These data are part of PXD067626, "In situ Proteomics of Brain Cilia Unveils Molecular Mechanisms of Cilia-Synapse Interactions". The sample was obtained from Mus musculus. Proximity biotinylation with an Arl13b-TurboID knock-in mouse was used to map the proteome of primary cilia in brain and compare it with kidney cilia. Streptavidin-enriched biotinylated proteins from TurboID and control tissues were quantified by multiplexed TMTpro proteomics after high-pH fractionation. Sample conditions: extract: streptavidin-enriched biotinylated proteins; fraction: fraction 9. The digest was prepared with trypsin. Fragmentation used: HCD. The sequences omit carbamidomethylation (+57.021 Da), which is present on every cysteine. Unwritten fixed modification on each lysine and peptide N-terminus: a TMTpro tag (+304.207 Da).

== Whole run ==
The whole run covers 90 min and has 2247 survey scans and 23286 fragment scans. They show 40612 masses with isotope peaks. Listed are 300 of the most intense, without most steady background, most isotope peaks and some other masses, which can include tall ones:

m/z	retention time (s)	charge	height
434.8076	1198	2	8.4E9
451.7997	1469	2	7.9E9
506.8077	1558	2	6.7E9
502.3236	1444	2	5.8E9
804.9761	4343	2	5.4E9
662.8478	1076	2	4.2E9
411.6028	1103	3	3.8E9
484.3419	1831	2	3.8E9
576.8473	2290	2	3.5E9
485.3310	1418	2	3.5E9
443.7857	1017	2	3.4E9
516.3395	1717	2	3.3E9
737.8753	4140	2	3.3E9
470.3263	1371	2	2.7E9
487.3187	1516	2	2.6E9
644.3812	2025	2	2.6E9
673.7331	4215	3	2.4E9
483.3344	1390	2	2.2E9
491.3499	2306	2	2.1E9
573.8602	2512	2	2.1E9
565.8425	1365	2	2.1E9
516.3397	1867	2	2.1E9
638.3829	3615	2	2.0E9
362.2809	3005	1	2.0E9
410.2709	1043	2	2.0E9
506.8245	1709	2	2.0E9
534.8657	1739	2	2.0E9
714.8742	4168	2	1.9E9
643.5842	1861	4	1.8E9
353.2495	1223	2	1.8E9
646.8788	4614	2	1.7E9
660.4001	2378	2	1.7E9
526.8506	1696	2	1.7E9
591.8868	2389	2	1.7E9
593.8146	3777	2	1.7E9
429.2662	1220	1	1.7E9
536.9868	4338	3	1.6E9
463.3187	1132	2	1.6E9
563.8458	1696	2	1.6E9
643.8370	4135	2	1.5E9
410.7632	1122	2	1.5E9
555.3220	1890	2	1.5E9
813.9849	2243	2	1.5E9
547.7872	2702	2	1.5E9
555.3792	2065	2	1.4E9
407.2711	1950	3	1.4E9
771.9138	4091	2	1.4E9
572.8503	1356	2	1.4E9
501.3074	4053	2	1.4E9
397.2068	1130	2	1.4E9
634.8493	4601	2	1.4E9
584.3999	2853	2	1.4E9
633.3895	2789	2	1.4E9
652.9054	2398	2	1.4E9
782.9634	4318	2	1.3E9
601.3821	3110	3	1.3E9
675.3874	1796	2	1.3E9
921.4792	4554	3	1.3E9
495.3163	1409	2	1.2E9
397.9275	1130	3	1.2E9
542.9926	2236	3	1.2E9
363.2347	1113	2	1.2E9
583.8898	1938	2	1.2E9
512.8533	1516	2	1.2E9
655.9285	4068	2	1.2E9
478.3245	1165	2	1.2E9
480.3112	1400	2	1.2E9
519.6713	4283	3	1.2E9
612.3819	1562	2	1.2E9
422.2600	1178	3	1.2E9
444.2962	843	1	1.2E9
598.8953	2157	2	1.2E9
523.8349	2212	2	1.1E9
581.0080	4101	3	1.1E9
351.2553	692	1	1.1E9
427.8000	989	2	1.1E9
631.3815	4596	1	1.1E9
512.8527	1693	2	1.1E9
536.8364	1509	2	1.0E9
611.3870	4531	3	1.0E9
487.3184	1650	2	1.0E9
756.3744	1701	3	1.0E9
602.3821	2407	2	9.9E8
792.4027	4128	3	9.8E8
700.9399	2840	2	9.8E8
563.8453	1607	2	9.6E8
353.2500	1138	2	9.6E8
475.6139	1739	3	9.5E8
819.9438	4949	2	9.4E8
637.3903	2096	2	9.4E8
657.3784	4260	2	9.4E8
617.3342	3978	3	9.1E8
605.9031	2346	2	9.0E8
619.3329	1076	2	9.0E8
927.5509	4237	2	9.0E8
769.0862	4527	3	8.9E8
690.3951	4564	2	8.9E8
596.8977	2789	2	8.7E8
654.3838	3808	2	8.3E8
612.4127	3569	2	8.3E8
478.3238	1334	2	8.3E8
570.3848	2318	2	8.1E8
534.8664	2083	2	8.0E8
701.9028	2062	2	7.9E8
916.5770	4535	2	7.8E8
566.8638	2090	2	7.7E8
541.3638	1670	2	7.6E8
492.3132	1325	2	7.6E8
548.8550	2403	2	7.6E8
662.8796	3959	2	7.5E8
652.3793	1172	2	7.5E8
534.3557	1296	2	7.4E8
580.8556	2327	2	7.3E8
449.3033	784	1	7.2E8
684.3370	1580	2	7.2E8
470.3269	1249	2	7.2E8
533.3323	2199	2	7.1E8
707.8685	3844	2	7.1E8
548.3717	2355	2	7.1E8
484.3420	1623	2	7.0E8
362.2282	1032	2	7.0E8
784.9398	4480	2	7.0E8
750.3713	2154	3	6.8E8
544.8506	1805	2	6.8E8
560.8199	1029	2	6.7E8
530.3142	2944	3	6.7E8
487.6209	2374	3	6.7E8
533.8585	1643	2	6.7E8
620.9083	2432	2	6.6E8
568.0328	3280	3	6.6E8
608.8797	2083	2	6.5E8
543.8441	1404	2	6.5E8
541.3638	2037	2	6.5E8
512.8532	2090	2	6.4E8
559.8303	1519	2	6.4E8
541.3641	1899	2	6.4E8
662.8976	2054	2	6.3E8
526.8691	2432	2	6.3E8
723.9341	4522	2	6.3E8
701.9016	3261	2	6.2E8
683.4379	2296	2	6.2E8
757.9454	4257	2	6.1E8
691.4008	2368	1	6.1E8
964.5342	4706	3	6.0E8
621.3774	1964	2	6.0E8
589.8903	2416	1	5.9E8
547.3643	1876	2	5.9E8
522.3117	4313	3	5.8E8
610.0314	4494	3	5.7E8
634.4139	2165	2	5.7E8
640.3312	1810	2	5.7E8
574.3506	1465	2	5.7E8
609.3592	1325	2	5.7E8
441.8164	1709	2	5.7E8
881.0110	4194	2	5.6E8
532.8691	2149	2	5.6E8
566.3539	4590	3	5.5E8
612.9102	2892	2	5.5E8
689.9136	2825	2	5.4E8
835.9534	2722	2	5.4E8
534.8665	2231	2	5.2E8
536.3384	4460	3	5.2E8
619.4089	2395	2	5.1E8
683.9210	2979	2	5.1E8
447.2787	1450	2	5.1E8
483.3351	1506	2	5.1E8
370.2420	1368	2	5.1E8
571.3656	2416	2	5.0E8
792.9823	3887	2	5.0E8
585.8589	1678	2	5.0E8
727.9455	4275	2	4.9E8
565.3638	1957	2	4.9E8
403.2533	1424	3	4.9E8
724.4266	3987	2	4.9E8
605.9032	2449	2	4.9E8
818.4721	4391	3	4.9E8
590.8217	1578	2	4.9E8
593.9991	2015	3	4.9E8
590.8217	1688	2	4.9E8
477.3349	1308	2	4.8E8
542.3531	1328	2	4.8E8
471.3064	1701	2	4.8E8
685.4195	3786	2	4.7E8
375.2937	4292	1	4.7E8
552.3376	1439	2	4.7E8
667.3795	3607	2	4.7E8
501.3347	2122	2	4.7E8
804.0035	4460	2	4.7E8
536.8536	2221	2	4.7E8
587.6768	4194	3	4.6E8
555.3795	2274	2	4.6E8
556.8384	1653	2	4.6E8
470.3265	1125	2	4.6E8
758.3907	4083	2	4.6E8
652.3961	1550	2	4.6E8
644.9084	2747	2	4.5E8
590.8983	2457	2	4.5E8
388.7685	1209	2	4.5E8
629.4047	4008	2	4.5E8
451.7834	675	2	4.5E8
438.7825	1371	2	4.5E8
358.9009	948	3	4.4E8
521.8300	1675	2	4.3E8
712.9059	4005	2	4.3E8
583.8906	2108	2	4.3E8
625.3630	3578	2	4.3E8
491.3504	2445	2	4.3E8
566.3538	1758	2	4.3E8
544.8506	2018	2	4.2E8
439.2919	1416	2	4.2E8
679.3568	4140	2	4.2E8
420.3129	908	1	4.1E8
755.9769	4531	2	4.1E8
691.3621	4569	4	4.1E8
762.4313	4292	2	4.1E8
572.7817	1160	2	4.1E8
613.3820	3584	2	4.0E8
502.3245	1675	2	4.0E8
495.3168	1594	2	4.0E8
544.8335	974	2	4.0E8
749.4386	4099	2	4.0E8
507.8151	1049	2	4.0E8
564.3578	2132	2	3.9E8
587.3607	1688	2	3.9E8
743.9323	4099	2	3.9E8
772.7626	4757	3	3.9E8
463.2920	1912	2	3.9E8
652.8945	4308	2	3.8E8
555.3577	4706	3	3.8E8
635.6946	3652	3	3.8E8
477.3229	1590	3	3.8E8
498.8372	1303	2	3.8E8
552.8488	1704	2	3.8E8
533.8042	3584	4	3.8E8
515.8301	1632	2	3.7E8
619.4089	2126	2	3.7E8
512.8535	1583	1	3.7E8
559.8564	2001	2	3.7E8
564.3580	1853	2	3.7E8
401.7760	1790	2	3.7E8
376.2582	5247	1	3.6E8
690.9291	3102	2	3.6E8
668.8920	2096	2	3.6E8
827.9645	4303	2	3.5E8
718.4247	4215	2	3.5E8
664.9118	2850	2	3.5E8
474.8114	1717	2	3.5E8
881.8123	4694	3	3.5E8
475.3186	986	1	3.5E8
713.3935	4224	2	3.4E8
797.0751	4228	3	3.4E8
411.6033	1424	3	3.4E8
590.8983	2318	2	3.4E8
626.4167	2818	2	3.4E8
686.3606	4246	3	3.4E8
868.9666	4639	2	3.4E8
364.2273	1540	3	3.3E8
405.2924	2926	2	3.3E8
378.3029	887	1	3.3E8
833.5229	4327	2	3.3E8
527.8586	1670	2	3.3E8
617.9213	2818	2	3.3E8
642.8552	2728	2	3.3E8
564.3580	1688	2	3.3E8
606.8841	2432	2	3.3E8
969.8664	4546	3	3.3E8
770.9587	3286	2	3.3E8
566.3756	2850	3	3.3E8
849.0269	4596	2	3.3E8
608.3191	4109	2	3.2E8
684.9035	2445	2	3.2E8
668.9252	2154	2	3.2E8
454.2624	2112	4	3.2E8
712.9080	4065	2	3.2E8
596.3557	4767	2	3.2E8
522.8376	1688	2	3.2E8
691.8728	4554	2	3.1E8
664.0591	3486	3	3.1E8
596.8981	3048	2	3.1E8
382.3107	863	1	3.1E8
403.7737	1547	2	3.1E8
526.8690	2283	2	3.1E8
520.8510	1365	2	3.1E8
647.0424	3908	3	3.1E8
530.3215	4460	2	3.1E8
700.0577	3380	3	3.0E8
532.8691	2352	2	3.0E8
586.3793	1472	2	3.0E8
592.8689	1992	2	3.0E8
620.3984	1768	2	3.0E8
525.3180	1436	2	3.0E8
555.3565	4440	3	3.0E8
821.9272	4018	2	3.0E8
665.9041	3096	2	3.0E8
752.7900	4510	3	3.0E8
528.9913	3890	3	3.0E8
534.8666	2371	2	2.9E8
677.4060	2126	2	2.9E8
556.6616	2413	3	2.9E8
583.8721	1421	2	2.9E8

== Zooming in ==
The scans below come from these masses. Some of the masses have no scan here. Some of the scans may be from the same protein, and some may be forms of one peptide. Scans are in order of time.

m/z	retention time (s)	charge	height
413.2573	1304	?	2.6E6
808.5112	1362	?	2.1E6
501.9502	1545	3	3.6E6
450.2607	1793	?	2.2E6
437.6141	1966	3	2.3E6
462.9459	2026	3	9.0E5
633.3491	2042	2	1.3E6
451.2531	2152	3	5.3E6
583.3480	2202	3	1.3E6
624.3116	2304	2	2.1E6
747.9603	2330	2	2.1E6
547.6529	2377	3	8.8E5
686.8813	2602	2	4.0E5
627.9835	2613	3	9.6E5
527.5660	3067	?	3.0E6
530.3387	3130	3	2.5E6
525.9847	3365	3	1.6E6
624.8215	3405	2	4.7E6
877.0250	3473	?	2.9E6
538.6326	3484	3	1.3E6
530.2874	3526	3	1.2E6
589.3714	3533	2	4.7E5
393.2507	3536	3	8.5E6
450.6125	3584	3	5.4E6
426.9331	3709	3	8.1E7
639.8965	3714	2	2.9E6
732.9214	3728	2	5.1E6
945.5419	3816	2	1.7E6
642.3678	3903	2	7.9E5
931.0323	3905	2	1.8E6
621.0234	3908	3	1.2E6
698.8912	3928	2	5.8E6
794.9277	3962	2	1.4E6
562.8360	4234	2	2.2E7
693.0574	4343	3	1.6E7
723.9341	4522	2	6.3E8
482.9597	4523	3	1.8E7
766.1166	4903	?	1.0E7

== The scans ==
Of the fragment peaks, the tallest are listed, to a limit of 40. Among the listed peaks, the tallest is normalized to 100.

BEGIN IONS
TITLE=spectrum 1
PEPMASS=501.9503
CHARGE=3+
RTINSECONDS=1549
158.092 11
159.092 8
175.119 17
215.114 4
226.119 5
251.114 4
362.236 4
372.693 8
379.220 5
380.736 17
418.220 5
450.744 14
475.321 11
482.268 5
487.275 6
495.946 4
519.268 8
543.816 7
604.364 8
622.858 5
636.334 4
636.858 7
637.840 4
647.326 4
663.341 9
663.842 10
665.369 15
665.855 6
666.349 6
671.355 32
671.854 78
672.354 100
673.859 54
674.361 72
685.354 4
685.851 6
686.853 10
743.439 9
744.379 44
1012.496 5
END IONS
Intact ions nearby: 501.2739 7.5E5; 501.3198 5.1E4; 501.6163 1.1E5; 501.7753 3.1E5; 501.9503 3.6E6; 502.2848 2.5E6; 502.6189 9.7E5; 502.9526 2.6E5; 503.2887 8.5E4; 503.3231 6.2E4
Fragment matches:
175.119,y1 +R
418.220,y3 +WG
519.268,y4 +T
647.326,y5 +Q
744.379,y6 +P
372.693,y6^2
450.744,y7^2 +R
362.236,b1 +G
475.321,b2 +L
604.364,b3 +E
380.736,b4^2 +R
543.816,b7^2 +PQT
636.858,b8^2 +W
665.369,b9^2 +G
158.092,y1-NH3
215.114,y2-NH3
1012.496,y8-NH3
743.439,b4-NH3
495.946,prec-H2O^3
159.092,imm. W
Putative IDs:
* GLERPQTWGR: 99%

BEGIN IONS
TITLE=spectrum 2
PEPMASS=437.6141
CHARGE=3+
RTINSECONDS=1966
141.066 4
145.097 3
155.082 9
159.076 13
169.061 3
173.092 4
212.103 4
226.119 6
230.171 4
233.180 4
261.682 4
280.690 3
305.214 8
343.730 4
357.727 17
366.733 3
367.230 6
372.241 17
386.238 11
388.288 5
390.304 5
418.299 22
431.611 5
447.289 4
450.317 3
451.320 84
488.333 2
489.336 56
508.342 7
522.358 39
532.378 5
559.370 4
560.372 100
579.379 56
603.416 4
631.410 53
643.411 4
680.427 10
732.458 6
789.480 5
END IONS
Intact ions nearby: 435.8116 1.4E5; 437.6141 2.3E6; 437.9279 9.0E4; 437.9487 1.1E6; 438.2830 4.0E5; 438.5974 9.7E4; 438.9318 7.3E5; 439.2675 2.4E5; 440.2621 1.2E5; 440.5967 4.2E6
Fragment matches:
451.320,y1 +K
522.358,y2 +A
261.682,y2^2
579.379,y3 +G
680.427,y4 +T
418.299,b1 +L
489.336,b2 +A
560.372,b3 +A
631.410,b4 +A
732.458,b5 +T
789.480,b6 +G
367.230,y5-H2O^2
390.304,a1
532.378,a3
603.416,a4
431.611,prec-H2O^3
141.066,int. TG-H2O
145.097,int. AT-CO
155.082,int. AT-H2O
159.076,int. TG
173.092,int. AT
305.214,whole tag
Putative IDs:
* LAAATGAK: 99%

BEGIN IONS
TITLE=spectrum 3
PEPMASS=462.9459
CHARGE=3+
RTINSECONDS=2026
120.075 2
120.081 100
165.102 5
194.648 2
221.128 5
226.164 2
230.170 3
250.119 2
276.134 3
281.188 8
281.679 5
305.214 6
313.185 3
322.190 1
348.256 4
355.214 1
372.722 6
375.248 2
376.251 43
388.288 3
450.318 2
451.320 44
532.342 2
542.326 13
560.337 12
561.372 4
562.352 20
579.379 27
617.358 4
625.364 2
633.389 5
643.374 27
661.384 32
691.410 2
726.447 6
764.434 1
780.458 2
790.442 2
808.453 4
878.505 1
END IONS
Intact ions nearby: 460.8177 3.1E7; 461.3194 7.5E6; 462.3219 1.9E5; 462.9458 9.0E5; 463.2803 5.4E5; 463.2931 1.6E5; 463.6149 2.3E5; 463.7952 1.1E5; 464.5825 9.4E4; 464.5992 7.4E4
Fragment matches:
451.320,y1 +K
226.164,y1^2
579.379,y2 +Q
726.447,y3 +F
376.251,b1 +A
560.337,b3 +PS
661.384,b4 +T
808.453,b5 +F
561.372,y2-H2O
562.352,y2-NH3
281.679,y2-NH3^2
355.214,y3-NH3^2
542.326,b3-H2O
643.374,b4-H2O
790.442,b5-H2O
348.256,a1
532.342,a3
633.389,a4
780.458,a5
276.134,int. FQ
120.081,imm. F
305.214,whole tag
Putative IDs:
* APSTFQK: 98%

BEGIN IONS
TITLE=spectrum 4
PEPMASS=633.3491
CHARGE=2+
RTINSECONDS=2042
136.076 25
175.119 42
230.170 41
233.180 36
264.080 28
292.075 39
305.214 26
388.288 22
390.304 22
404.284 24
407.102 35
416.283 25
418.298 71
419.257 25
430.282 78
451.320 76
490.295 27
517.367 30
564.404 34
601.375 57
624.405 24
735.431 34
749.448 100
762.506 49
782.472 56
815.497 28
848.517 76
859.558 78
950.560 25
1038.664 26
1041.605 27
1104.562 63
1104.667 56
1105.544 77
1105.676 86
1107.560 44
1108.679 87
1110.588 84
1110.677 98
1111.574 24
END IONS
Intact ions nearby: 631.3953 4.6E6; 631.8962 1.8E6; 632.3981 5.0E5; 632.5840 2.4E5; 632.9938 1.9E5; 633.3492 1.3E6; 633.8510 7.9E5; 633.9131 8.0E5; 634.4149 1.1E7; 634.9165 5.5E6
Fragment matches: -
Putative IDs: none found

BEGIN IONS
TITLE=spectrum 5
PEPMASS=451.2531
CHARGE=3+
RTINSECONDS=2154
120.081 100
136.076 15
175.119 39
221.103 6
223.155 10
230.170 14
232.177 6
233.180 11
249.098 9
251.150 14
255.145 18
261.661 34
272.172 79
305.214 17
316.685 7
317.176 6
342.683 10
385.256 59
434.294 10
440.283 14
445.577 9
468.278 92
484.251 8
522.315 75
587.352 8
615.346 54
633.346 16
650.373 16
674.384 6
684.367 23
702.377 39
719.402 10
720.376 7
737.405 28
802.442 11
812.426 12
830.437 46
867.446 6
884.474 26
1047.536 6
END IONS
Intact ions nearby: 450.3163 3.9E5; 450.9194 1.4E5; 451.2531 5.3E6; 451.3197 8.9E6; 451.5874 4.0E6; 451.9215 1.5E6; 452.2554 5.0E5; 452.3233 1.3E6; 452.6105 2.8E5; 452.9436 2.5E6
Fragment matches:
175.119,y1 +R
272.172,y2 +P
385.256,y3 +L
522.315,y4 +H
261.661,y4^2
650.373,y5 +Q
737.405,y6 +S
884.474,y7 +F
468.278,b1 +Y
615.346,b2 +F
702.377,b3 +S
830.437,b4 +Q
484.251,b5^2 +H
255.145,y2-NH3
633.346,y5-NH3
317.176,y5-NH3^2
720.376,y6-NH3
867.446,y7-NH3
684.367,b3-H2O
812.426,b4-H2O
440.283,a1
587.352,a2
674.384,a3
802.442,a4
445.577,prec-NH3^3
223.155,int. HL-CO
251.150,int. HL
120.081,imm. F
136.076,imm. Y
305.214,whole tag
Putative IDs:
* YFSQHLPR: 99%

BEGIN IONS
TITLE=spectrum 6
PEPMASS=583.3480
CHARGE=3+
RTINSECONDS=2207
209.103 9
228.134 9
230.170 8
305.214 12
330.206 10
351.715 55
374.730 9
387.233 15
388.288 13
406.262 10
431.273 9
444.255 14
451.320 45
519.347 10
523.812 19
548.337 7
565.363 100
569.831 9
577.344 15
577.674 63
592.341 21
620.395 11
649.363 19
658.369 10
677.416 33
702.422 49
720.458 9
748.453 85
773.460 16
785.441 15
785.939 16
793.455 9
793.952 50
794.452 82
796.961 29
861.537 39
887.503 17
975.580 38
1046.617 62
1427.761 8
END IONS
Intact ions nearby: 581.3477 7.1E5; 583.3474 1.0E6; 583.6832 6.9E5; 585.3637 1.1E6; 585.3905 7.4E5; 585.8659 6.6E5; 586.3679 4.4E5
Fragment matches:
451.320,y1 +K
565.363,y2 +N
702.422,y3 +H
351.715,y3^2
773.460,y4 +A
387.233,y4^2
887.503,y5 +N
444.255,y5^2
406.262,b1 +T
519.347,b2 +L
620.395,b3 +T
677.416,b4 +G
748.453,b5 +A
861.537,b6 +L
975.580,b7 +N
1046.617,b8 +A
592.341,b9^2 +H
649.363,b10^2 +N
548.337,y2-NH3
720.458,a5
577.344,prec-H2O^3
577.674,prec-NH3^3
209.103,int. AH
228.134,int. LN
305.214,whole tag
Putative IDs:
* TLTGALNAHNK: 99%

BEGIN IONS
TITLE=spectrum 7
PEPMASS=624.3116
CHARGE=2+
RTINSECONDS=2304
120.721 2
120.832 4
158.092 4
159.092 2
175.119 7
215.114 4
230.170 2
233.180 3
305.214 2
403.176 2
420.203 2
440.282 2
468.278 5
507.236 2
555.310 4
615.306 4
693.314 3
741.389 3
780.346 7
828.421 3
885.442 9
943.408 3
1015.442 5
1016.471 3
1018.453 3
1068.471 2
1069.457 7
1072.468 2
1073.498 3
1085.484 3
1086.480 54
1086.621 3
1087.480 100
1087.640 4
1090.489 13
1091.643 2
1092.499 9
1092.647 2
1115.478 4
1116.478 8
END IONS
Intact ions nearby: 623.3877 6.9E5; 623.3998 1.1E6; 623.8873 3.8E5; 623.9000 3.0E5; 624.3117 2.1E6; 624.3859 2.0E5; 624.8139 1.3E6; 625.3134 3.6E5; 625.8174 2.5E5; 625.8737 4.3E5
Fragment matches:
175.119,y1 +R
420.203,y4 +GMG
507.236,y5 +S
693.314,y6 +W
780.346,y7 +S
468.278,b1 +Y
555.310,b2 +S
741.389,b3 +W
828.421,b4 +S
885.442,b5 +G
1073.498,b7 +MG
158.092,y1-NH3
215.114,y2-NH3
403.176,y4-NH3
440.282,a1
615.306,prec-H2O^2
159.092,imm. W
305.214,whole tag
Putative IDs:
* YSWSGMGR: 99%

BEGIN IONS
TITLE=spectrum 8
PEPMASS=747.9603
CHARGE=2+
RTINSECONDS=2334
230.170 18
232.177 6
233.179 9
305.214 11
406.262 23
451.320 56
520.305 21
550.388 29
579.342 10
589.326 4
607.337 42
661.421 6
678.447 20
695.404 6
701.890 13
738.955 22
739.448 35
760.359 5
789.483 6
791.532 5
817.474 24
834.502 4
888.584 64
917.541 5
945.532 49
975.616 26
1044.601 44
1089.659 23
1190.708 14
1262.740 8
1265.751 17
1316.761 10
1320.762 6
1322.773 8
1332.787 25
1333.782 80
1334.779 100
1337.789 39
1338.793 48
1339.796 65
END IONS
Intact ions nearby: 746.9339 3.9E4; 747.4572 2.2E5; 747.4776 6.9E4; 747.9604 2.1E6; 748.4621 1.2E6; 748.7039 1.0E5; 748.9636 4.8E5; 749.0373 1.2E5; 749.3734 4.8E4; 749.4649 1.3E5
Fragment matches:
451.320,y1 +K
550.388,y2 +V
678.447,y3 +Q
791.532,y4 +L
888.584,y5 +P
975.616,y6 +S
1089.659,y7 +N
406.262,b1 +T
520.305,b2 +N
607.337,b3 +S
817.474,b5 +PL
945.532,b6 +Q
1044.601,b7 +V
661.421,y3-NH3
589.326,b3-H2O
579.342,a3
789.483,a5
917.541,a6
738.955,prec-H2O^2
739.448,prec-NH3^2
305.214,whole tag
Putative IDs:
* TNSPLQVK: 99%

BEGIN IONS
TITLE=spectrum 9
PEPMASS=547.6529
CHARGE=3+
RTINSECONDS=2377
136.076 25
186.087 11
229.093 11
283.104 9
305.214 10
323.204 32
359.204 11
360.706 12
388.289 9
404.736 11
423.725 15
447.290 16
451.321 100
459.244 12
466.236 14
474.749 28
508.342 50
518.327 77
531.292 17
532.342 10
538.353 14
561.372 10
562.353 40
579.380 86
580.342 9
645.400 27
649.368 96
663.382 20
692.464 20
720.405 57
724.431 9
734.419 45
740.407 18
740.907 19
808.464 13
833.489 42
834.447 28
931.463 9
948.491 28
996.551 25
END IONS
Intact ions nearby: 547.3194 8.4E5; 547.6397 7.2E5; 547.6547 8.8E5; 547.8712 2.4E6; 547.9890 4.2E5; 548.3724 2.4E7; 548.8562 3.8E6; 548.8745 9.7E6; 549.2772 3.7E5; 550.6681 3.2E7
Fragment matches:
451.321,y1 +K
508.342,y2 +G
645.400,y3 +H
323.204,y3^2
808.464,y4 +Y
404.736,y4^2
532.342,b3 +VAG
663.382,b4 +M
734.419,b5 +A
833.489,b6 +V
996.551,b7 +Y
136.076,imm. Y
305.214,whole tag
Putative IDs:
* VAGMAVYHGK: 98%
Another precursor seems to contribute: AAAMANNLQK/3 at m/z 547.32, with b2 447.290, b3 518.327, y2 579.380, b4 649.368, y3 692.464, b5 720.405, b6 834.447, b7 948.491

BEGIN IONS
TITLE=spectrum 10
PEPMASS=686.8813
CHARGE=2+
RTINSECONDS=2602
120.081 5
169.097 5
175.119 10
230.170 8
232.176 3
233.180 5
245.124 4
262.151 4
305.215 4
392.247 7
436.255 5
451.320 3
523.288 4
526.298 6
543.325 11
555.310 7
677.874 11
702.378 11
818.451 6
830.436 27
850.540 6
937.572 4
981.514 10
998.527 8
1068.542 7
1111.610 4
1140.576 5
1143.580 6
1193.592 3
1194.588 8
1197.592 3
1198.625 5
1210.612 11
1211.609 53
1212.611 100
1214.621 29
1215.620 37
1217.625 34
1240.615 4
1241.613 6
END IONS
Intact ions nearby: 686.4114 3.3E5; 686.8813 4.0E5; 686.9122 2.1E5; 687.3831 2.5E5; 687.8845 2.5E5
Fragment matches:
175.119,y1 +R
262.151,y2 +S
543.325,y5 +PAI
818.451,y7 +FQ
981.514,y8 +Y
392.247,b1 +S
555.310,b2 +Y
702.378,b3 +F
830.436,b4 +Q
998.527,b6 +PA
1111.610,b7 +I
245.124,y2-NH3
526.298,y5-NH3
677.874,prec-H2O^2
120.081,imm. F
305.215,whole tag
Putative IDs:
* SYFQPAISR: 99%

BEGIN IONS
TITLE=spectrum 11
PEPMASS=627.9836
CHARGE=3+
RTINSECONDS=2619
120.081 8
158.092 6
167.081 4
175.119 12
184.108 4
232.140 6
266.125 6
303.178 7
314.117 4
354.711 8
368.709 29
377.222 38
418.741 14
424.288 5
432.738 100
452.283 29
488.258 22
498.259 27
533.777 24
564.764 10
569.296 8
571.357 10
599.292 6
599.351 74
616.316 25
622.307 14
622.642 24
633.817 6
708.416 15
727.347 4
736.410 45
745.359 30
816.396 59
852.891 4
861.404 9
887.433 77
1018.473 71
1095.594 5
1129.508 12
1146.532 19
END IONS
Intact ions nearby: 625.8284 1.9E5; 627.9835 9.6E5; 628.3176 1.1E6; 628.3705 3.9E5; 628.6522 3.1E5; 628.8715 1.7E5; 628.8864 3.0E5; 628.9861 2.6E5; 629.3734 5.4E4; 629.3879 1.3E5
Fragment matches:
175.119,y1 +R
232.140,y2 +G
303.178,y3 +A
488.258,y5 +GQ
616.316,y6 +Q
745.359,y7 +E
816.396,y8 +A
887.433,y9 +A
1018.473,y10 +M
1146.532,y11 +Q
452.283,b1 +F
599.351,b2 +F
736.410,b3 +H
368.709,b3^2
432.738,b4^2 +Q
498.259,b5^2 +M
533.777,b6^2 +A
569.296,b7^2 +A
633.817,b8^2 +E
158.092,y1-NH3
599.292,y6-NH3
727.347,y7-H2O
1129.508,y11-NH3
564.764,y11-H2O^2
424.288,a1
571.357,a2
708.416,a3
622.307,prec-NH3^3
266.125,int. HQ
120.081,imm. F
622.642,prec-NH3^3 M+1
Putative IDs:
* FFHQMAAEQGQAGR: 99%

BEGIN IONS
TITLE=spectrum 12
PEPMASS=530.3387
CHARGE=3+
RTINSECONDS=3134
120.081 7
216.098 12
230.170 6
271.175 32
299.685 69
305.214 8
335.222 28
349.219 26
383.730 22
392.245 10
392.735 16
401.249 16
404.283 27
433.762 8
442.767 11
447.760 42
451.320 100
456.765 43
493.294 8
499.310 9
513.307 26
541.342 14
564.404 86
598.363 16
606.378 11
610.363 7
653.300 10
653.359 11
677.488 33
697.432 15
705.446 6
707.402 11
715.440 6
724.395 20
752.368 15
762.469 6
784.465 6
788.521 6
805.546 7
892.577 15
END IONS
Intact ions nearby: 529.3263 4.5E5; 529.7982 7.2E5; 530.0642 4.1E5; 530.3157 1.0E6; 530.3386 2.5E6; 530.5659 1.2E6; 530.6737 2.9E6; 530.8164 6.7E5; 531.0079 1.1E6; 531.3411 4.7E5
Fragment matches:
451.320,y1 +K
564.404,y2 +I
677.488,y3 +L
805.546,y4 +Q
892.577,y5 +S
404.283,b1 +V
541.342,b2 +H
271.175,b2^2
598.363,b3 +G
299.685,b3^2
697.432,b4 +V
349.219,b4^2
784.465,b5 +S
392.735,b5^2
456.765,b6^2 +Q
513.307,b7^2 +L
788.521,y4-NH3
383.730,b5-H2O^2
447.760,b6-H2O^2
216.098,int. SQ
305.214,whole tag
Putative IDs:
* VHGVSQLIK: 99%

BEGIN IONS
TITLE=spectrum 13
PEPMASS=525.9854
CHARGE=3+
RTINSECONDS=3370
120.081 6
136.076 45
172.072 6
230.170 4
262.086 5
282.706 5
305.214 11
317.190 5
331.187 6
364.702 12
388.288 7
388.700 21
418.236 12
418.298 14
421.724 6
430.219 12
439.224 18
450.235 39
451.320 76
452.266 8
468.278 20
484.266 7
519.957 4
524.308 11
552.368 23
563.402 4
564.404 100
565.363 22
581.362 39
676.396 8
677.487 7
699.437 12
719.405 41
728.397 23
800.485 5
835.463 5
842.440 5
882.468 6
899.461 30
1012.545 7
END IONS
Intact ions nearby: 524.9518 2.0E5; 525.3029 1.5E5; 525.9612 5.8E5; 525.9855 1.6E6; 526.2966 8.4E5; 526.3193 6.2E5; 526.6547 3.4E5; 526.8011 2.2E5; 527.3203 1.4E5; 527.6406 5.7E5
Fragment matches:
451.320,y1 +K
564.404,y2 +I
282.706,y2^2
677.487,y3 +I
468.278,b1 +Y
581.362,b2 +I
728.397,b3 +M[+15.9949]
842.440,b4 +N
899.461,b5 +G
1012.545,b6 +I
835.463,b5-CH4SO
172.072,int. NG
262.086,int. M[+15.9949]N
136.076,imm. Y
305.214,whole tag
Putative IDs:
* YIM[+15.9949]NGIIK: 99%

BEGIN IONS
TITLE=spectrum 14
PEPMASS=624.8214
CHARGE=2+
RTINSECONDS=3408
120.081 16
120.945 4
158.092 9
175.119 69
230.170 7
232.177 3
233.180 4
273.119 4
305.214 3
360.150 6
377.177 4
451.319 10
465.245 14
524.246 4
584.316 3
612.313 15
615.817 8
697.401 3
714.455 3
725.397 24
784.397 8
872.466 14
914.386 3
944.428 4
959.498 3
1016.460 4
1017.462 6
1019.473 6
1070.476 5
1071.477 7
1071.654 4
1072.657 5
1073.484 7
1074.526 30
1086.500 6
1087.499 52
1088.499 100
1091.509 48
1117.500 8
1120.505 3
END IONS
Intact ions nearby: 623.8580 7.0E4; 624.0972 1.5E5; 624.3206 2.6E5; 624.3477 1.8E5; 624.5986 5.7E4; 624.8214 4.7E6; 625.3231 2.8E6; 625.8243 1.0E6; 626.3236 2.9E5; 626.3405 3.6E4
Fragment matches:
175.119,y1 +R
377.177,y3 +SD
524.246,y4 +F
784.397,y6 +FL
465.245,b1 +C
612.313,b2 +F
725.397,b3 +L
872.466,b4 +F
959.498,b5 +S
1074.526,b6 +D
158.092,y1-NH3
273.119,y2-NH3
360.150,y3-NH3
584.316,a2
697.401,a3
615.817,prec-H2O^2
120.081,imm. F
305.214,whole tag
Putative IDs:
* CFLFSDR: 99%

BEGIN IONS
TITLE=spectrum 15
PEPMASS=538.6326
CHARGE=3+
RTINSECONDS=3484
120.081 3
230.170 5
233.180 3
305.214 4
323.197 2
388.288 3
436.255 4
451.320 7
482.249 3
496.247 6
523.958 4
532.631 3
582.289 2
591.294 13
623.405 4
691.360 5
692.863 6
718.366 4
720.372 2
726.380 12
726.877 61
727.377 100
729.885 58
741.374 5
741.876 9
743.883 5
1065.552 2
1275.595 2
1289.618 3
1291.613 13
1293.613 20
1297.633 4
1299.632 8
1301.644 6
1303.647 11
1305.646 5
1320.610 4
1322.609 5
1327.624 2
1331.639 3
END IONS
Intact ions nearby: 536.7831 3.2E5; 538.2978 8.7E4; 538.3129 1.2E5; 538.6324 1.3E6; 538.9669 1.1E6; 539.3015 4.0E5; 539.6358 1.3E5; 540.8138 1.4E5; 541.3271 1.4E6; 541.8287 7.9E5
Fragment matches:
451.320,y1 +K
623.405,y3 +TA
1065.552,y7
436.255,b1 +M
496.247,y6-NH3^2
532.631,prec-H2O^3
120.081,imm. F
305.214,whole tag
Putative IDs:
* MIGFSETAK and a sodium ion in place of a proton (+21.982 Da), position not fixed by the fragments: 40%
* something else: 60%

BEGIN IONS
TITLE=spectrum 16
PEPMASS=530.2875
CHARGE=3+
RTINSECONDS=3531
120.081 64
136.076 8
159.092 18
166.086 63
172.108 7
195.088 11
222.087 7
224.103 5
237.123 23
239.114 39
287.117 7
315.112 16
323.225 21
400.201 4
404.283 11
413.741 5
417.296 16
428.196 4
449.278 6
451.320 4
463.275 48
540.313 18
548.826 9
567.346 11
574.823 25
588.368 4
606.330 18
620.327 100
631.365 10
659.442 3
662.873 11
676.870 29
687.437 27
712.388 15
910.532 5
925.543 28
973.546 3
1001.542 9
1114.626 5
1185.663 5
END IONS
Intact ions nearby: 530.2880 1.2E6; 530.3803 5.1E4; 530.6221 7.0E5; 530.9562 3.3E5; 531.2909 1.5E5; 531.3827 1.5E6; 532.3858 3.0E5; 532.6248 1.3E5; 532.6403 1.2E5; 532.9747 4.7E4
Fragment matches:
166.086,y1 +F
237.123,y2 +A
413.741,b5^2
925.543,b6 +V
463.275,b6^2
540.313,b8^2 +PG
620.327,b9^2 +C
676.870,b10^2 +I
712.388,b11^2 +A
315.112,int. PGC
428.196,int. PGCI
120.081,imm. F
Putative IDs:
* THPSVVPGCIAF: 99%

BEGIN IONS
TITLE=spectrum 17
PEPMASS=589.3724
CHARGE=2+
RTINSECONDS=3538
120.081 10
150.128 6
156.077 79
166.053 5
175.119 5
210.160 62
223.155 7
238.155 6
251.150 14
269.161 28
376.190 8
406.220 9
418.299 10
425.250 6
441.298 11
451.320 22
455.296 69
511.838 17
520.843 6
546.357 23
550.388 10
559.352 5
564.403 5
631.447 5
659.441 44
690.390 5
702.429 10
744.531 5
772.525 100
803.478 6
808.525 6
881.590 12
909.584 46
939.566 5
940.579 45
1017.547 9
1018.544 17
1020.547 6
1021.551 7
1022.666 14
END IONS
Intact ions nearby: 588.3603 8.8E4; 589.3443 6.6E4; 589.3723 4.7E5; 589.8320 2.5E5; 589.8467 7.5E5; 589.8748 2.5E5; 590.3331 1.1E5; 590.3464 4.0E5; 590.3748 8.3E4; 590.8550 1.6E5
Fragment matches:
156.077,y1 +H
269.161,y2 +I
406.220,y3 +H
418.299,b1 +L
546.357,b2 +Q
659.441,b3 +I
772.525,b4 +L
909.584,b5 +H
455.296,b5^2
1022.666,b6 +I
511.838,b6^2
251.150,y2-H2O
631.447,a3
744.531,a4
881.590,a5
Putative IDs:
* LQILHIH: 99%

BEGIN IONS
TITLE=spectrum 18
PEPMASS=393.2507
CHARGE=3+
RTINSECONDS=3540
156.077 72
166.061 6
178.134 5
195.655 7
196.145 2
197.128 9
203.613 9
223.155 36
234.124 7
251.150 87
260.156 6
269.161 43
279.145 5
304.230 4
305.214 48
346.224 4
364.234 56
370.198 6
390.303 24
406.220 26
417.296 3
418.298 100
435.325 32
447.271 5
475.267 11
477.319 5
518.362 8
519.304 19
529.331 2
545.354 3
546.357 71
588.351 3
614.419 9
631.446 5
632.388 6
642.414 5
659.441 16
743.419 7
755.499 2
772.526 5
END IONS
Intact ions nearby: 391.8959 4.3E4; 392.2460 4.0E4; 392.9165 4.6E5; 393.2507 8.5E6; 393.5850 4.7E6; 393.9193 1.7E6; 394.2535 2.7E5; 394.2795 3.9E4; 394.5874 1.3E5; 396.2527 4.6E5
Same neutral mass as scan 17, at another charge and at about the same time. Recurring here: that scan's b1, b2, b3, b4, y1, y2 and y3.
Fragment matches:
156.077,y1 +H
269.161,y2 +I
406.220,y3 +H
203.613,y3^2
519.304,y4 +L
260.156,y4^2
632.388,y5 +I
418.298,b1 +L
546.357,b2 +Q
659.441,b3 +I
772.526,b4 +L
251.150,y2-H2O
743.419,y6-NH3
529.331,b2-NH3
642.414,b3-NH3
755.499,b4-NH3
390.303,a1
518.362,a2
631.446,a3
364.234,int. ILH
477.319,int. ILHI
305.214,whole tag
Putative IDs:
* LQILHIH: 99%

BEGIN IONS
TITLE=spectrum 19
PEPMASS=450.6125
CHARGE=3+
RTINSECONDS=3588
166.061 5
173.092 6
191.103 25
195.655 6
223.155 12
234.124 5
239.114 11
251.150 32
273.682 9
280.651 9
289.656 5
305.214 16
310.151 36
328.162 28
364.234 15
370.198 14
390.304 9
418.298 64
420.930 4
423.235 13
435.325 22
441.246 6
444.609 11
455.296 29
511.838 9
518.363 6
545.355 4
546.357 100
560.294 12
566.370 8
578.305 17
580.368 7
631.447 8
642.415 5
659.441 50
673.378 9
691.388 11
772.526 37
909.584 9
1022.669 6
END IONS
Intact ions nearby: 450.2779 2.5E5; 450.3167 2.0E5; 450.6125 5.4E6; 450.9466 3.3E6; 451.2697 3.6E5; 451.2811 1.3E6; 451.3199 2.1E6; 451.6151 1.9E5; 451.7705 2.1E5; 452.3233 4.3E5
Against scan 18, this peptide measures about 172.09 Da heavier. Shared peaks include scan 18's b1, b2, b3 and b4. Shifted by that mass, divided by the ion's charge: that scan's y1 to 328.162 (y3 here), y2 to 441.246 (y4 here), y3 to 578.305 (y5 here), y3^2 to 289.656 (y5^2 here), y4 to 691.388 (y6 here).
Fragment matches:
191.103,y2 +TA
328.162,y3 +H
441.246,y4 +I
578.305,y5 +H
289.656,y5^2
691.388,y6 +L
418.298,b1 +L
546.357,b2 +Q
659.441,b3 +I
772.526,b4 +L
909.584,b5 +H
455.296,b5^2
1022.669,b6 +I
511.838,b6^2
580.368,b7^2 +H
173.092,y2-H2O
310.151,y3-H2O
423.235,y4-H2O
560.294,y5-H2O
280.651,y5-H2O^2
673.378,y6-H2O
642.415,b3-NH3
390.304,a1
518.363,a2
631.447,a3
444.609,prec-H2O^3
223.155,int. LH-CO
239.114,int. HT
251.150,int. LH
364.234,int. ILH
305.214,whole tag
Putative IDs:
* LQILHIHTA: 99%

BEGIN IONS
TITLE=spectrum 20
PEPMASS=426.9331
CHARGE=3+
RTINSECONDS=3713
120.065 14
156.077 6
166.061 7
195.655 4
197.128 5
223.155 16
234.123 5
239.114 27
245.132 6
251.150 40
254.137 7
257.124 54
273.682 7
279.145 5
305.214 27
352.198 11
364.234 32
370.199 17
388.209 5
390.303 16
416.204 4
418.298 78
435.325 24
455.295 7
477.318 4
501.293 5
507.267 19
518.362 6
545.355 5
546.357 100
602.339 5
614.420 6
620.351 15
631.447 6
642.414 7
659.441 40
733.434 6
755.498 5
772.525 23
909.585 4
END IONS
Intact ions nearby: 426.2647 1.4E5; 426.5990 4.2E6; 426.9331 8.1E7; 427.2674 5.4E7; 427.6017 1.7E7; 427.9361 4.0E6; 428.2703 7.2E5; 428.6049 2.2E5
Against scan 19, the neutral mass is about 71.04 Da lighter. Shared peaks include that scan's b1, b2, b3, b4, b5 and b5^2. Moved by the same mass, divided by the ion's charge: that scan's y2 to 120.065 (y1 here), y3 to 257.124 (y2 here), y5 to 507.267 (y4 here), y5^2 to 254.137 (y4^2 here), y6 to 620.351 (y5 here).
Fragment matches:
120.065,y1 +T
257.124,y2 +H
507.267,y4 +HI
254.137,y4^2
620.351,y5 +L
733.434,y6 +I
418.298,b1 +L
546.357,b2 +Q
659.441,b3 +I
772.525,b4 +L
909.585,b5 +H
455.295,b5^2
239.114,y2-H2O
352.198,y3-H2O
245.132,y4-H2O^2
602.339,y5-H2O
642.414,b3-NH3
755.498,b4-NH3
390.303,a1
518.362,a2
631.447,a3
223.155,int. LH-CO
251.150,int. LH
364.234,int. ILH
388.209,int. HIH
477.318,int. ILHI
501.293,int. LHIH
305.214,whole tag
Putative IDs:
* LQILHIHT: 99%

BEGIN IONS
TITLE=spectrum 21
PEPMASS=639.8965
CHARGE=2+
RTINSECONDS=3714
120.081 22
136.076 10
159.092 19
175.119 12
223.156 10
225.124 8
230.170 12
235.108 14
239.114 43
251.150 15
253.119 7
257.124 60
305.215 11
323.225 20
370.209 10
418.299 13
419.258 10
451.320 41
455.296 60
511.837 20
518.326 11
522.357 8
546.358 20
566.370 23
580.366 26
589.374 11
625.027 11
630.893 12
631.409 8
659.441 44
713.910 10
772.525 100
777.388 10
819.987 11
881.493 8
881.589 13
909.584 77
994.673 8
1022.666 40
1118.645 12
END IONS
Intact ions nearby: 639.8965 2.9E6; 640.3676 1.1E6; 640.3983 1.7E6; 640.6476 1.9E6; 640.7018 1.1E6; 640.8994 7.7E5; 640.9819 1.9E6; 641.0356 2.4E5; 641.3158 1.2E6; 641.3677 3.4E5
Same neutral mass as scan 20, at another charge and at about the same time. The peaks in common include scan 20's b1, b2, b3, b4, b5, b5^2 and y2.
Fragment matches:
257.124,y2 +HT
370.209,y3 +I
418.299,b1 +L
546.358,b2 +Q
659.441,b3 +I
772.525,b4 +L
909.584,b5 +H
455.296,b5^2
1022.666,b6 +I
511.837,b6^2
580.366,b7^2 +H
239.114,y2-H2O
881.589,a5
994.673,a6
630.893,prec-H2O^2
223.156,int. LH-CO
251.150,int. LH
305.215,whole tag
Putative IDs:
* LQILHIHT: 99%

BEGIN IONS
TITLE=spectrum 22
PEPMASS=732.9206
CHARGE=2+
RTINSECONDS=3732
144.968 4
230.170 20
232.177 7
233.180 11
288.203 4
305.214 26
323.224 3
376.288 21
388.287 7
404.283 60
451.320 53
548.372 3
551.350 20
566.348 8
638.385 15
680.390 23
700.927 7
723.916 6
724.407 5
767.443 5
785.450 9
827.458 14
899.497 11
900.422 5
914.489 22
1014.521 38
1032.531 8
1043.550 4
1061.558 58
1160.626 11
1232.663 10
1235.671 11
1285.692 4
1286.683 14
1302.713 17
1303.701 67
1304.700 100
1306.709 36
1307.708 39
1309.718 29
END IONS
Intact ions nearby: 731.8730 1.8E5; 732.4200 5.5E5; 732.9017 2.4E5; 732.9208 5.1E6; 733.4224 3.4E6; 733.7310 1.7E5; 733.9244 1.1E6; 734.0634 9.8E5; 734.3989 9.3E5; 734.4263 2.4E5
Fragment matches:
451.320,y1 +K
566.348,y2 +D
680.390,y3 +N
827.458,y4 +F
914.489,y5 +S
1061.558,y6 +F
404.283,b1 +V
551.350,b2 +F
638.385,b3 +S
785.450,b4 +F
899.497,b5 +N
1014.521,b6 +D
1043.550,y6-H2O
767.443,b4-H2O
376.288,a1
723.916,prec-H2O^2
724.407,prec-NH3^2
305.214,whole tag
Putative IDs:
* VFSFNDK: 99%

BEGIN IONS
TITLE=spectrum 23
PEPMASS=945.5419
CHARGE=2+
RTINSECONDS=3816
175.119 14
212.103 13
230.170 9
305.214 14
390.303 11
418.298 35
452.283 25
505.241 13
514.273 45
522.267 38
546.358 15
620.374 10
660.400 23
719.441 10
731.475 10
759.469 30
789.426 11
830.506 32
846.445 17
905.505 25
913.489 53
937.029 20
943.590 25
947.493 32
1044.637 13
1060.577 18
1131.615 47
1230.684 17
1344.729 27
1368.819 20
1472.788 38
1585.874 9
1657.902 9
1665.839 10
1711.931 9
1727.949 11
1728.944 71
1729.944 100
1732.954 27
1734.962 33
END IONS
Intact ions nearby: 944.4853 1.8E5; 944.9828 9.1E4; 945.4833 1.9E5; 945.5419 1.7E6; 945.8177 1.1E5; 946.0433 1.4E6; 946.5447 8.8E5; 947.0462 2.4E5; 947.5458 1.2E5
Fragment matches:
175.119,y1 +R
522.267,y4 +PYS
789.426,y7 +PAV
846.445,y8 +G
947.493,y9 +T
1060.577,y10 +I
1131.615,y11 +A
1230.684,y12 +V
1344.729,y13 +N
1472.788,y14 +Q
418.298,b1 +L
546.358,b2 +Q
660.400,b3 +N
759.469,b4 +V
830.506,b5 +A
943.590,b6 +I
1044.637,b7 +T
1368.819,b11
505.241,y4-NH3
390.303,a1
731.475,a4
937.029,prec-NH3^2
305.214,whole tag
Putative IDs:
* LQNVAITGPAVPYSR: 99%

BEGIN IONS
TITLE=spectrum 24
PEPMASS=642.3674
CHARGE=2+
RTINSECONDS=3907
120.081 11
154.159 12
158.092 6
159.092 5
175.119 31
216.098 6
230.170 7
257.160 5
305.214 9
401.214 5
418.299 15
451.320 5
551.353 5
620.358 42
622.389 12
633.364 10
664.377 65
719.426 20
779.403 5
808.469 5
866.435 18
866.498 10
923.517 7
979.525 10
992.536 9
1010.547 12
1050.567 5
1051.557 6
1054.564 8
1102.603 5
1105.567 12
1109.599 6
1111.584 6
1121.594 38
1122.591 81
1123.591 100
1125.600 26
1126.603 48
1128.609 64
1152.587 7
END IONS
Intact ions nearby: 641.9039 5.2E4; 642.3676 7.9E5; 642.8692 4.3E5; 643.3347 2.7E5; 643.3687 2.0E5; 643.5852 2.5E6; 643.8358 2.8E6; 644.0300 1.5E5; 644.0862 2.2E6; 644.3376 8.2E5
Fragment matches:
175.119,y1 +R
664.377,y6
779.403,y7 +D
866.435,y8 +S
418.299,b1 +L
620.358,b3 +SD
719.426,b4 +V
866.498,b5 +F
923.517,b6 +G
1010.547,b7 +S
158.092,y1-NH3
257.160,y2-NH3
401.214,y4-NH3
992.536,b7-H2O
633.364,prec-H2O^2
120.081,imm. F
305.214,whole tag
Putative IDs:
* LSDVFGSVR: 99%

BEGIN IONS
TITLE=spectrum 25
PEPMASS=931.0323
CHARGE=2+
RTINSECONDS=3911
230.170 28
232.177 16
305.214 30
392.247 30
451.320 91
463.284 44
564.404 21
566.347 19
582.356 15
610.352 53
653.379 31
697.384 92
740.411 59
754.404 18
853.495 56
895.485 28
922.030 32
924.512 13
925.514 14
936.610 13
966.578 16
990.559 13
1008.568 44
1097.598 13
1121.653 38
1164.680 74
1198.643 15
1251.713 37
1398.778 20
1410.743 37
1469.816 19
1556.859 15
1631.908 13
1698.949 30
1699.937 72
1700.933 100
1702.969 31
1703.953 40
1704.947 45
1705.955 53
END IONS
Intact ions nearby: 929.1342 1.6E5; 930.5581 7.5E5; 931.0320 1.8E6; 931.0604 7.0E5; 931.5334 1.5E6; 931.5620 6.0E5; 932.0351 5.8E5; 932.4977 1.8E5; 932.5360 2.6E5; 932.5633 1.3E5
Fragment matches:
451.320,y1 +K
566.347,y2 +D
653.379,y3 +S
740.411,y4 +S
853.495,y5 +L
966.578,y6 +I
1164.680,y8 +PT
1251.713,y9 +S
1398.778,y10 +F
1469.816,y11 +A
392.247,b1 +S
463.284,b2 +A
610.352,b3 +F
697.384,b4 +S
895.485,b6 +PT
1008.568,b7 +I
1121.653,b8 +L
1410.743,b11 +SSD
990.559,b7-H2O
582.356,a3
922.030,prec-H2O^2
305.214,whole tag
Putative IDs:
* SAFSPTILSSDK: 99%

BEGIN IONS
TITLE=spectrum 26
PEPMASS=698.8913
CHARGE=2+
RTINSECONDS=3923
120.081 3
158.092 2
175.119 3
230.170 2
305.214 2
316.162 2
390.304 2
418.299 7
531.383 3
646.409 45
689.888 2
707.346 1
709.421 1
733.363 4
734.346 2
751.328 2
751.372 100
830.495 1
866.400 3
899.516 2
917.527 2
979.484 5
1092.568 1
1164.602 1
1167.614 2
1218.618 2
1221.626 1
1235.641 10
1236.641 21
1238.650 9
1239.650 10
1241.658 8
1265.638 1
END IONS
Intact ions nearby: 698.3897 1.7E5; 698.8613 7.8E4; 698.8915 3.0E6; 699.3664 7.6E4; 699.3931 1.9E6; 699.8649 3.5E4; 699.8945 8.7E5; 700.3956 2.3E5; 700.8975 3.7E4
Fragment matches:
175.119,y1 +R
751.372,y7
866.400,y8 +D
979.484,y9 +L
418.299,b1 +L
531.383,b2 +L
646.409,b3 +D
830.495,b5 +PS
917.527,b6 +S
158.092,y1-NH3
316.162,y3-NH3
733.363,y7-H2O
734.346,y7-NH3
899.516,b6-H2O
390.304,a1
689.888,prec-H2O^2
120.081,imm. F
305.214,whole tag
Putative IDs:
* LLDPSSFTGR: 99%

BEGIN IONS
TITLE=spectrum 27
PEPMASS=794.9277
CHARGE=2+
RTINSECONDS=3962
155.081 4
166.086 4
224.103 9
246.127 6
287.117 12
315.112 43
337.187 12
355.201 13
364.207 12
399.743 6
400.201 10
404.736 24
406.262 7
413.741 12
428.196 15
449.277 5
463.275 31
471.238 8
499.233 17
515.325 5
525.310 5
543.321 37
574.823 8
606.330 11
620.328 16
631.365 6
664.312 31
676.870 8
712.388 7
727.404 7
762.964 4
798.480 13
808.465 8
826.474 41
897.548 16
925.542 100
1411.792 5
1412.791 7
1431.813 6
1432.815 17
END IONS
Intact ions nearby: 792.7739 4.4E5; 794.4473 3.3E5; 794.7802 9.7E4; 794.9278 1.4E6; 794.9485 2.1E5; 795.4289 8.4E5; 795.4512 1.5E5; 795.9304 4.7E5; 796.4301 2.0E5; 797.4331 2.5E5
Same neutral mass as scan 16, at another charge, but 7 min later. The peaks in common include scan 16's b6, b6^2, b9^2, b10^2, b11^2 and y1.
Fragment matches:
166.086,y1 +F
664.312,y6
406.262,b1 +T
543.321,b2 +H
727.404,b4 +PS
826.474,b5 +V
925.542,b6 +V
463.275,b6^2
620.328,b9^2 +PGC
676.870,b10^2 +I
712.388,b11^2 +A
525.310,b2-H2O
808.465,b5-H2O
515.325,a2
798.480,a5
897.548,a6
155.081,int. PG
315.112,int. PGC
428.196,int. PGCI
499.233,int. PGCIA
Putative IDs:
* THPSVVPGCIAF: 99%

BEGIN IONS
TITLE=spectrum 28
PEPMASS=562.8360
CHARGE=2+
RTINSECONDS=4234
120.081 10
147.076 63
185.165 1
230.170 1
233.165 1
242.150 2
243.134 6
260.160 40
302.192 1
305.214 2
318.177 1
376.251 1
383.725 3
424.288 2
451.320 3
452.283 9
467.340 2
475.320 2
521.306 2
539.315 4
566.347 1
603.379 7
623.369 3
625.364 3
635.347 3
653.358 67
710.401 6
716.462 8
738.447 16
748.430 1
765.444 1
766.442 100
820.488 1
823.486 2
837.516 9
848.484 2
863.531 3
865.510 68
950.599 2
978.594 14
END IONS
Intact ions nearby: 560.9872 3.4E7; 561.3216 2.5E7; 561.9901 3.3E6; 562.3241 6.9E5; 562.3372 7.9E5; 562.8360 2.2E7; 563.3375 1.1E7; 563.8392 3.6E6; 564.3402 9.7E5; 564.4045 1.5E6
Fragment matches:
147.076,y1 +Q
260.160,y2 +L
452.283,b1 +F
539.315,b2 +S
653.358,b3 +N
766.442,b4 +L
865.510,b5 +V
978.594,b6 +L
242.150,y2-H2O
243.134,y2-NH3
521.306,b2-H2O
635.347,b3-H2O
748.430,b4-H2O
848.484,b5-NH3
424.288,a1
625.364,a3
738.447,a4
837.516,a5
950.599,a6
120.081,imm. F
305.214,whole tag
Putative IDs:
* FSNLVLQ: 99%

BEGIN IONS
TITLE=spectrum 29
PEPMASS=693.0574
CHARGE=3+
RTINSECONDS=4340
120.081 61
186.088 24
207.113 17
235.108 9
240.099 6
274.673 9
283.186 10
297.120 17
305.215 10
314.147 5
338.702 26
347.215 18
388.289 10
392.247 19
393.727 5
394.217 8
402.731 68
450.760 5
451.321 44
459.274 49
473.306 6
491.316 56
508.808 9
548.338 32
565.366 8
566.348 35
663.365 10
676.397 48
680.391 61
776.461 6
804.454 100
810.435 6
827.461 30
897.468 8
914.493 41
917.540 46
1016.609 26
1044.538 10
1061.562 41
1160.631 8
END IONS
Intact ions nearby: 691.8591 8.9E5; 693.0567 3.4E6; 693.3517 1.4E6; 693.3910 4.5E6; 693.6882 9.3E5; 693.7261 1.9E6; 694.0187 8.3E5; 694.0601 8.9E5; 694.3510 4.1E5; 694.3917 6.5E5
Against scan 22, the neutral mass is about 612.32 Da heavier. The peaks in common include that scan's y1, y2, y3, y4, y5 and y6. Moved by the same mass: that scan's b1 to 1016.609 (b7 here).
Fragment matches:
451.321,y1 +K
566.348,y2 +D
680.391,y3 +N
827.461,y4 +F
914.493,y5 +S
1061.562,y6 +F
1160.631,y7 +V
392.247,b1 +S
491.316,b2 +V
548.338,b3 +G
676.397,b4 +Q
804.454,b5 +Q
917.540,b6 +L
1016.609,b7 +V
274.673,y2-H2O^2
663.365,y3-NH3
810.435,y4-NH3
897.468,y5-NH3
1044.538,y6-NH3
473.306,b2-H2O
776.461,a5
186.088,int. GQ
207.113,int. FS-CO
235.108,int. FS
314.147,int. GQQ
120.081,imm. F
305.215,whole tag
Putative IDs:
* SVGQQLVFSFNDK: 99%

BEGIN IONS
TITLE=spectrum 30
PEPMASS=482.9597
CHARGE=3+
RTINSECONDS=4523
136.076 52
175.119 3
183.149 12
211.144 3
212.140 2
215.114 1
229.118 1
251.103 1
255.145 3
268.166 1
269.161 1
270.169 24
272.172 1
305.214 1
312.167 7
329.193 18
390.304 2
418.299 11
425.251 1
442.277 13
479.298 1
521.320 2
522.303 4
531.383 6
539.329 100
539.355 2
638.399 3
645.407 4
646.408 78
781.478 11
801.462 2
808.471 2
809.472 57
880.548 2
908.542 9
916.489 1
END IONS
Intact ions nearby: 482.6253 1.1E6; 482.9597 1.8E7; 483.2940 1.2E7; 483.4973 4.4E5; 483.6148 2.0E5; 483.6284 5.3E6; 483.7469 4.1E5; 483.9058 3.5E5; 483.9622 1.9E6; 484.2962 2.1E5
Fragment matches:
175.119,y1 +R
272.172,y2 +P
329.193,y3 +G
442.277,y4 +I
539.329,y5 +P
270.169,y5^2
638.399,y6 +V
801.462,y7 +Y
916.489,y8 +D
418.299,b1 +L
531.383,b2 +L
646.408,b3 +D
809.472,b4 +Y
908.542,b5 +V
255.145,y2-NH3
312.167,y3-NH3
425.251,y4-NH3
522.303,y5-NH3
390.304,a1
781.478,a4
880.548,a5
183.149,int. PI-CO
211.144,int. PI
229.118,int. LD
268.166,int. PIG
136.076,imm. Y
305.214,whole tag
Putative IDs:
* LLDYVPIGPR: 99%

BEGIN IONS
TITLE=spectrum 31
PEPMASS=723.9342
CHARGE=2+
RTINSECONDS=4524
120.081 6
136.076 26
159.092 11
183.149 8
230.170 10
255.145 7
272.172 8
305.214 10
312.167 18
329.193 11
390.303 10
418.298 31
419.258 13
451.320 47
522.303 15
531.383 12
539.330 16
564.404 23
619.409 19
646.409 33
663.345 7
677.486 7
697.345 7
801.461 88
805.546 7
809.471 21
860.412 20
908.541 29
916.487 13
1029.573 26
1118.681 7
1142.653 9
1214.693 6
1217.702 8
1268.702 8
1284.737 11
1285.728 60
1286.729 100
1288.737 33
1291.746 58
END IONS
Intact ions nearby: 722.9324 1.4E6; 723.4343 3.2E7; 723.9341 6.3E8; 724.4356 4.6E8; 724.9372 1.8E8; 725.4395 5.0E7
The same neutral mass as scan 30, at another charge and at about the same time. Recurring here: that scan's b3, b4, b5, y2, y3, y5, y7 and y8.
Fragment matches:
272.172,y2 +PR
329.193,y3 +G
539.330,y5 +PI
801.461,y7 +YV
916.487,y8 +D
1029.573,y9 +L
418.298,b1 +L
531.383,b2 +L
646.409,b3 +D
809.471,b4 +Y
908.541,b5 +V
1118.681,b7 +PI
255.145,y2-NH3
312.167,y3-NH3
522.303,y5-NH3
390.303,a1
136.076,imm. Y
305.214,whole tag
Putative IDs:
* LLDYVPIGPR: 99%

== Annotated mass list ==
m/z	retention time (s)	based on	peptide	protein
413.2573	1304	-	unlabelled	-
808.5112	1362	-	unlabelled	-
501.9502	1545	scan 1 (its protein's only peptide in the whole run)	GLERPQTWGR	Epb41l1 (rests on one peptide)
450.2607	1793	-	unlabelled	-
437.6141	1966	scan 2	LAAATGAK	Wdr11
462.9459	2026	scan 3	APSTFQK	Cntnap2
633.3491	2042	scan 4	unlabelled	-
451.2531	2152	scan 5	YFSQHLPR	Fbxl16
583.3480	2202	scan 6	TLTGALNAHNK	Wdr11
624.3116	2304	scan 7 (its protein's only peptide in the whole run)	YSWSGMGR	Asphd2 (rests on one peptide)
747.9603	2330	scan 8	TNSPLQVK	Cntnap2
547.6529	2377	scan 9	VAGMAVYHGK	Nedd4
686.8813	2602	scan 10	SYFQPAISR	Prodh
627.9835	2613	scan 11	FFHQMAAEQGQAGR	Prodh
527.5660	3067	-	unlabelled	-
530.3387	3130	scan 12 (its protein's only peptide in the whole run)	VHGVSQLIK	Lcmt1 (rests on one peptide)
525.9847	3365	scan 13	YIM[+15.9949]NGIIK	Nsf
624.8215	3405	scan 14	CFLFSDR	Adsl
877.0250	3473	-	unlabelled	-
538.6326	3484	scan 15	MIGFSETAK with a sodium ion in place of a proton (+21.982 Da); the site is not settled (only a guess)	Nsf, if the peptide is right
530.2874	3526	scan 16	THPSVVPGCIAF	Nsf
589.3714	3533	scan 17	LQILHIH	Nsf
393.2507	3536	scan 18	LQILHIH	Nsf
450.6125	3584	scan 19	LQILHIHTA	Nsf
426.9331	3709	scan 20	LQILHIHT	Nsf
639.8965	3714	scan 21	LQILHIHT	Nsf
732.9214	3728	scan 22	VFSFNDK	Nsf
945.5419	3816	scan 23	LQNVAITGPAVPYSR	Nedd4
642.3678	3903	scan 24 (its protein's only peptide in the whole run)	LSDVFGSVR	Gtf3c4 (rests on one peptide)
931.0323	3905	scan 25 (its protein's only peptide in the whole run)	SAFSPTILSSDK	Kif21a (rests on one peptide)
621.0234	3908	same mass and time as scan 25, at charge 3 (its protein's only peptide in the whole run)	SAFSPTILSSDK	Kif21a (rests on one peptide)
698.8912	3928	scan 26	LLDPSSFTGR	Adsl
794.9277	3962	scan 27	THPSVVPGCIAF	Nsf
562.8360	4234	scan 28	FSNLVLQ	Nsf
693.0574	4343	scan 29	SVGQQLVFSFNDK	Nsf
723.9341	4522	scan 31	LLDYVPIGPR	Nsf
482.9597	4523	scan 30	LLDYVPIGPR	Nsf
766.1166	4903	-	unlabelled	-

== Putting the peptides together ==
- Scans 2 and 6: 2 peptides of WD repeat-containing protein 11 (Wdr11, Q8K1X1). These scans cover residues 14-24 and 215-222 of its 1223 residues.
- Scans 3 and 8: 2 peptides of Contactin-associated protein-like 2 (Cntnap2, Q9CPW0). These scans cover residues 28-34 and 484-491 of its 1332 residues.
- Scans 9 and 23: 2 peptides of E3 ubiquitin-protein ligase NEDD4 (Nedd4, P46935). These scans cover residues 493-507 and 628-637 of its 887 residues.
- Scans 10 and 11: 2 peptides of Proline dehydrogenase 1, mitochondrial (Prodh, Q9WU79). These scans cover residues 256-269 and 383-391 of its 599 residues.
- Scans 13, 16, 17, 18, 19, 20, 21, 22, 27, 28, 29, 30 and 31: 9 peptides of Vesicle-fusing ATPase (Nsf, P46460). These scans cover residues 51-62, 131-143, 404-412, 502-509 and 608-624 of its 744 residues. Scan 15 may belong here too.
- Scans 14 and 26: 2 peptides of Adenylosuccinate lyase (Adsl, P54822). These scans cover residues 27-33 and 443-452 of its 484 residues.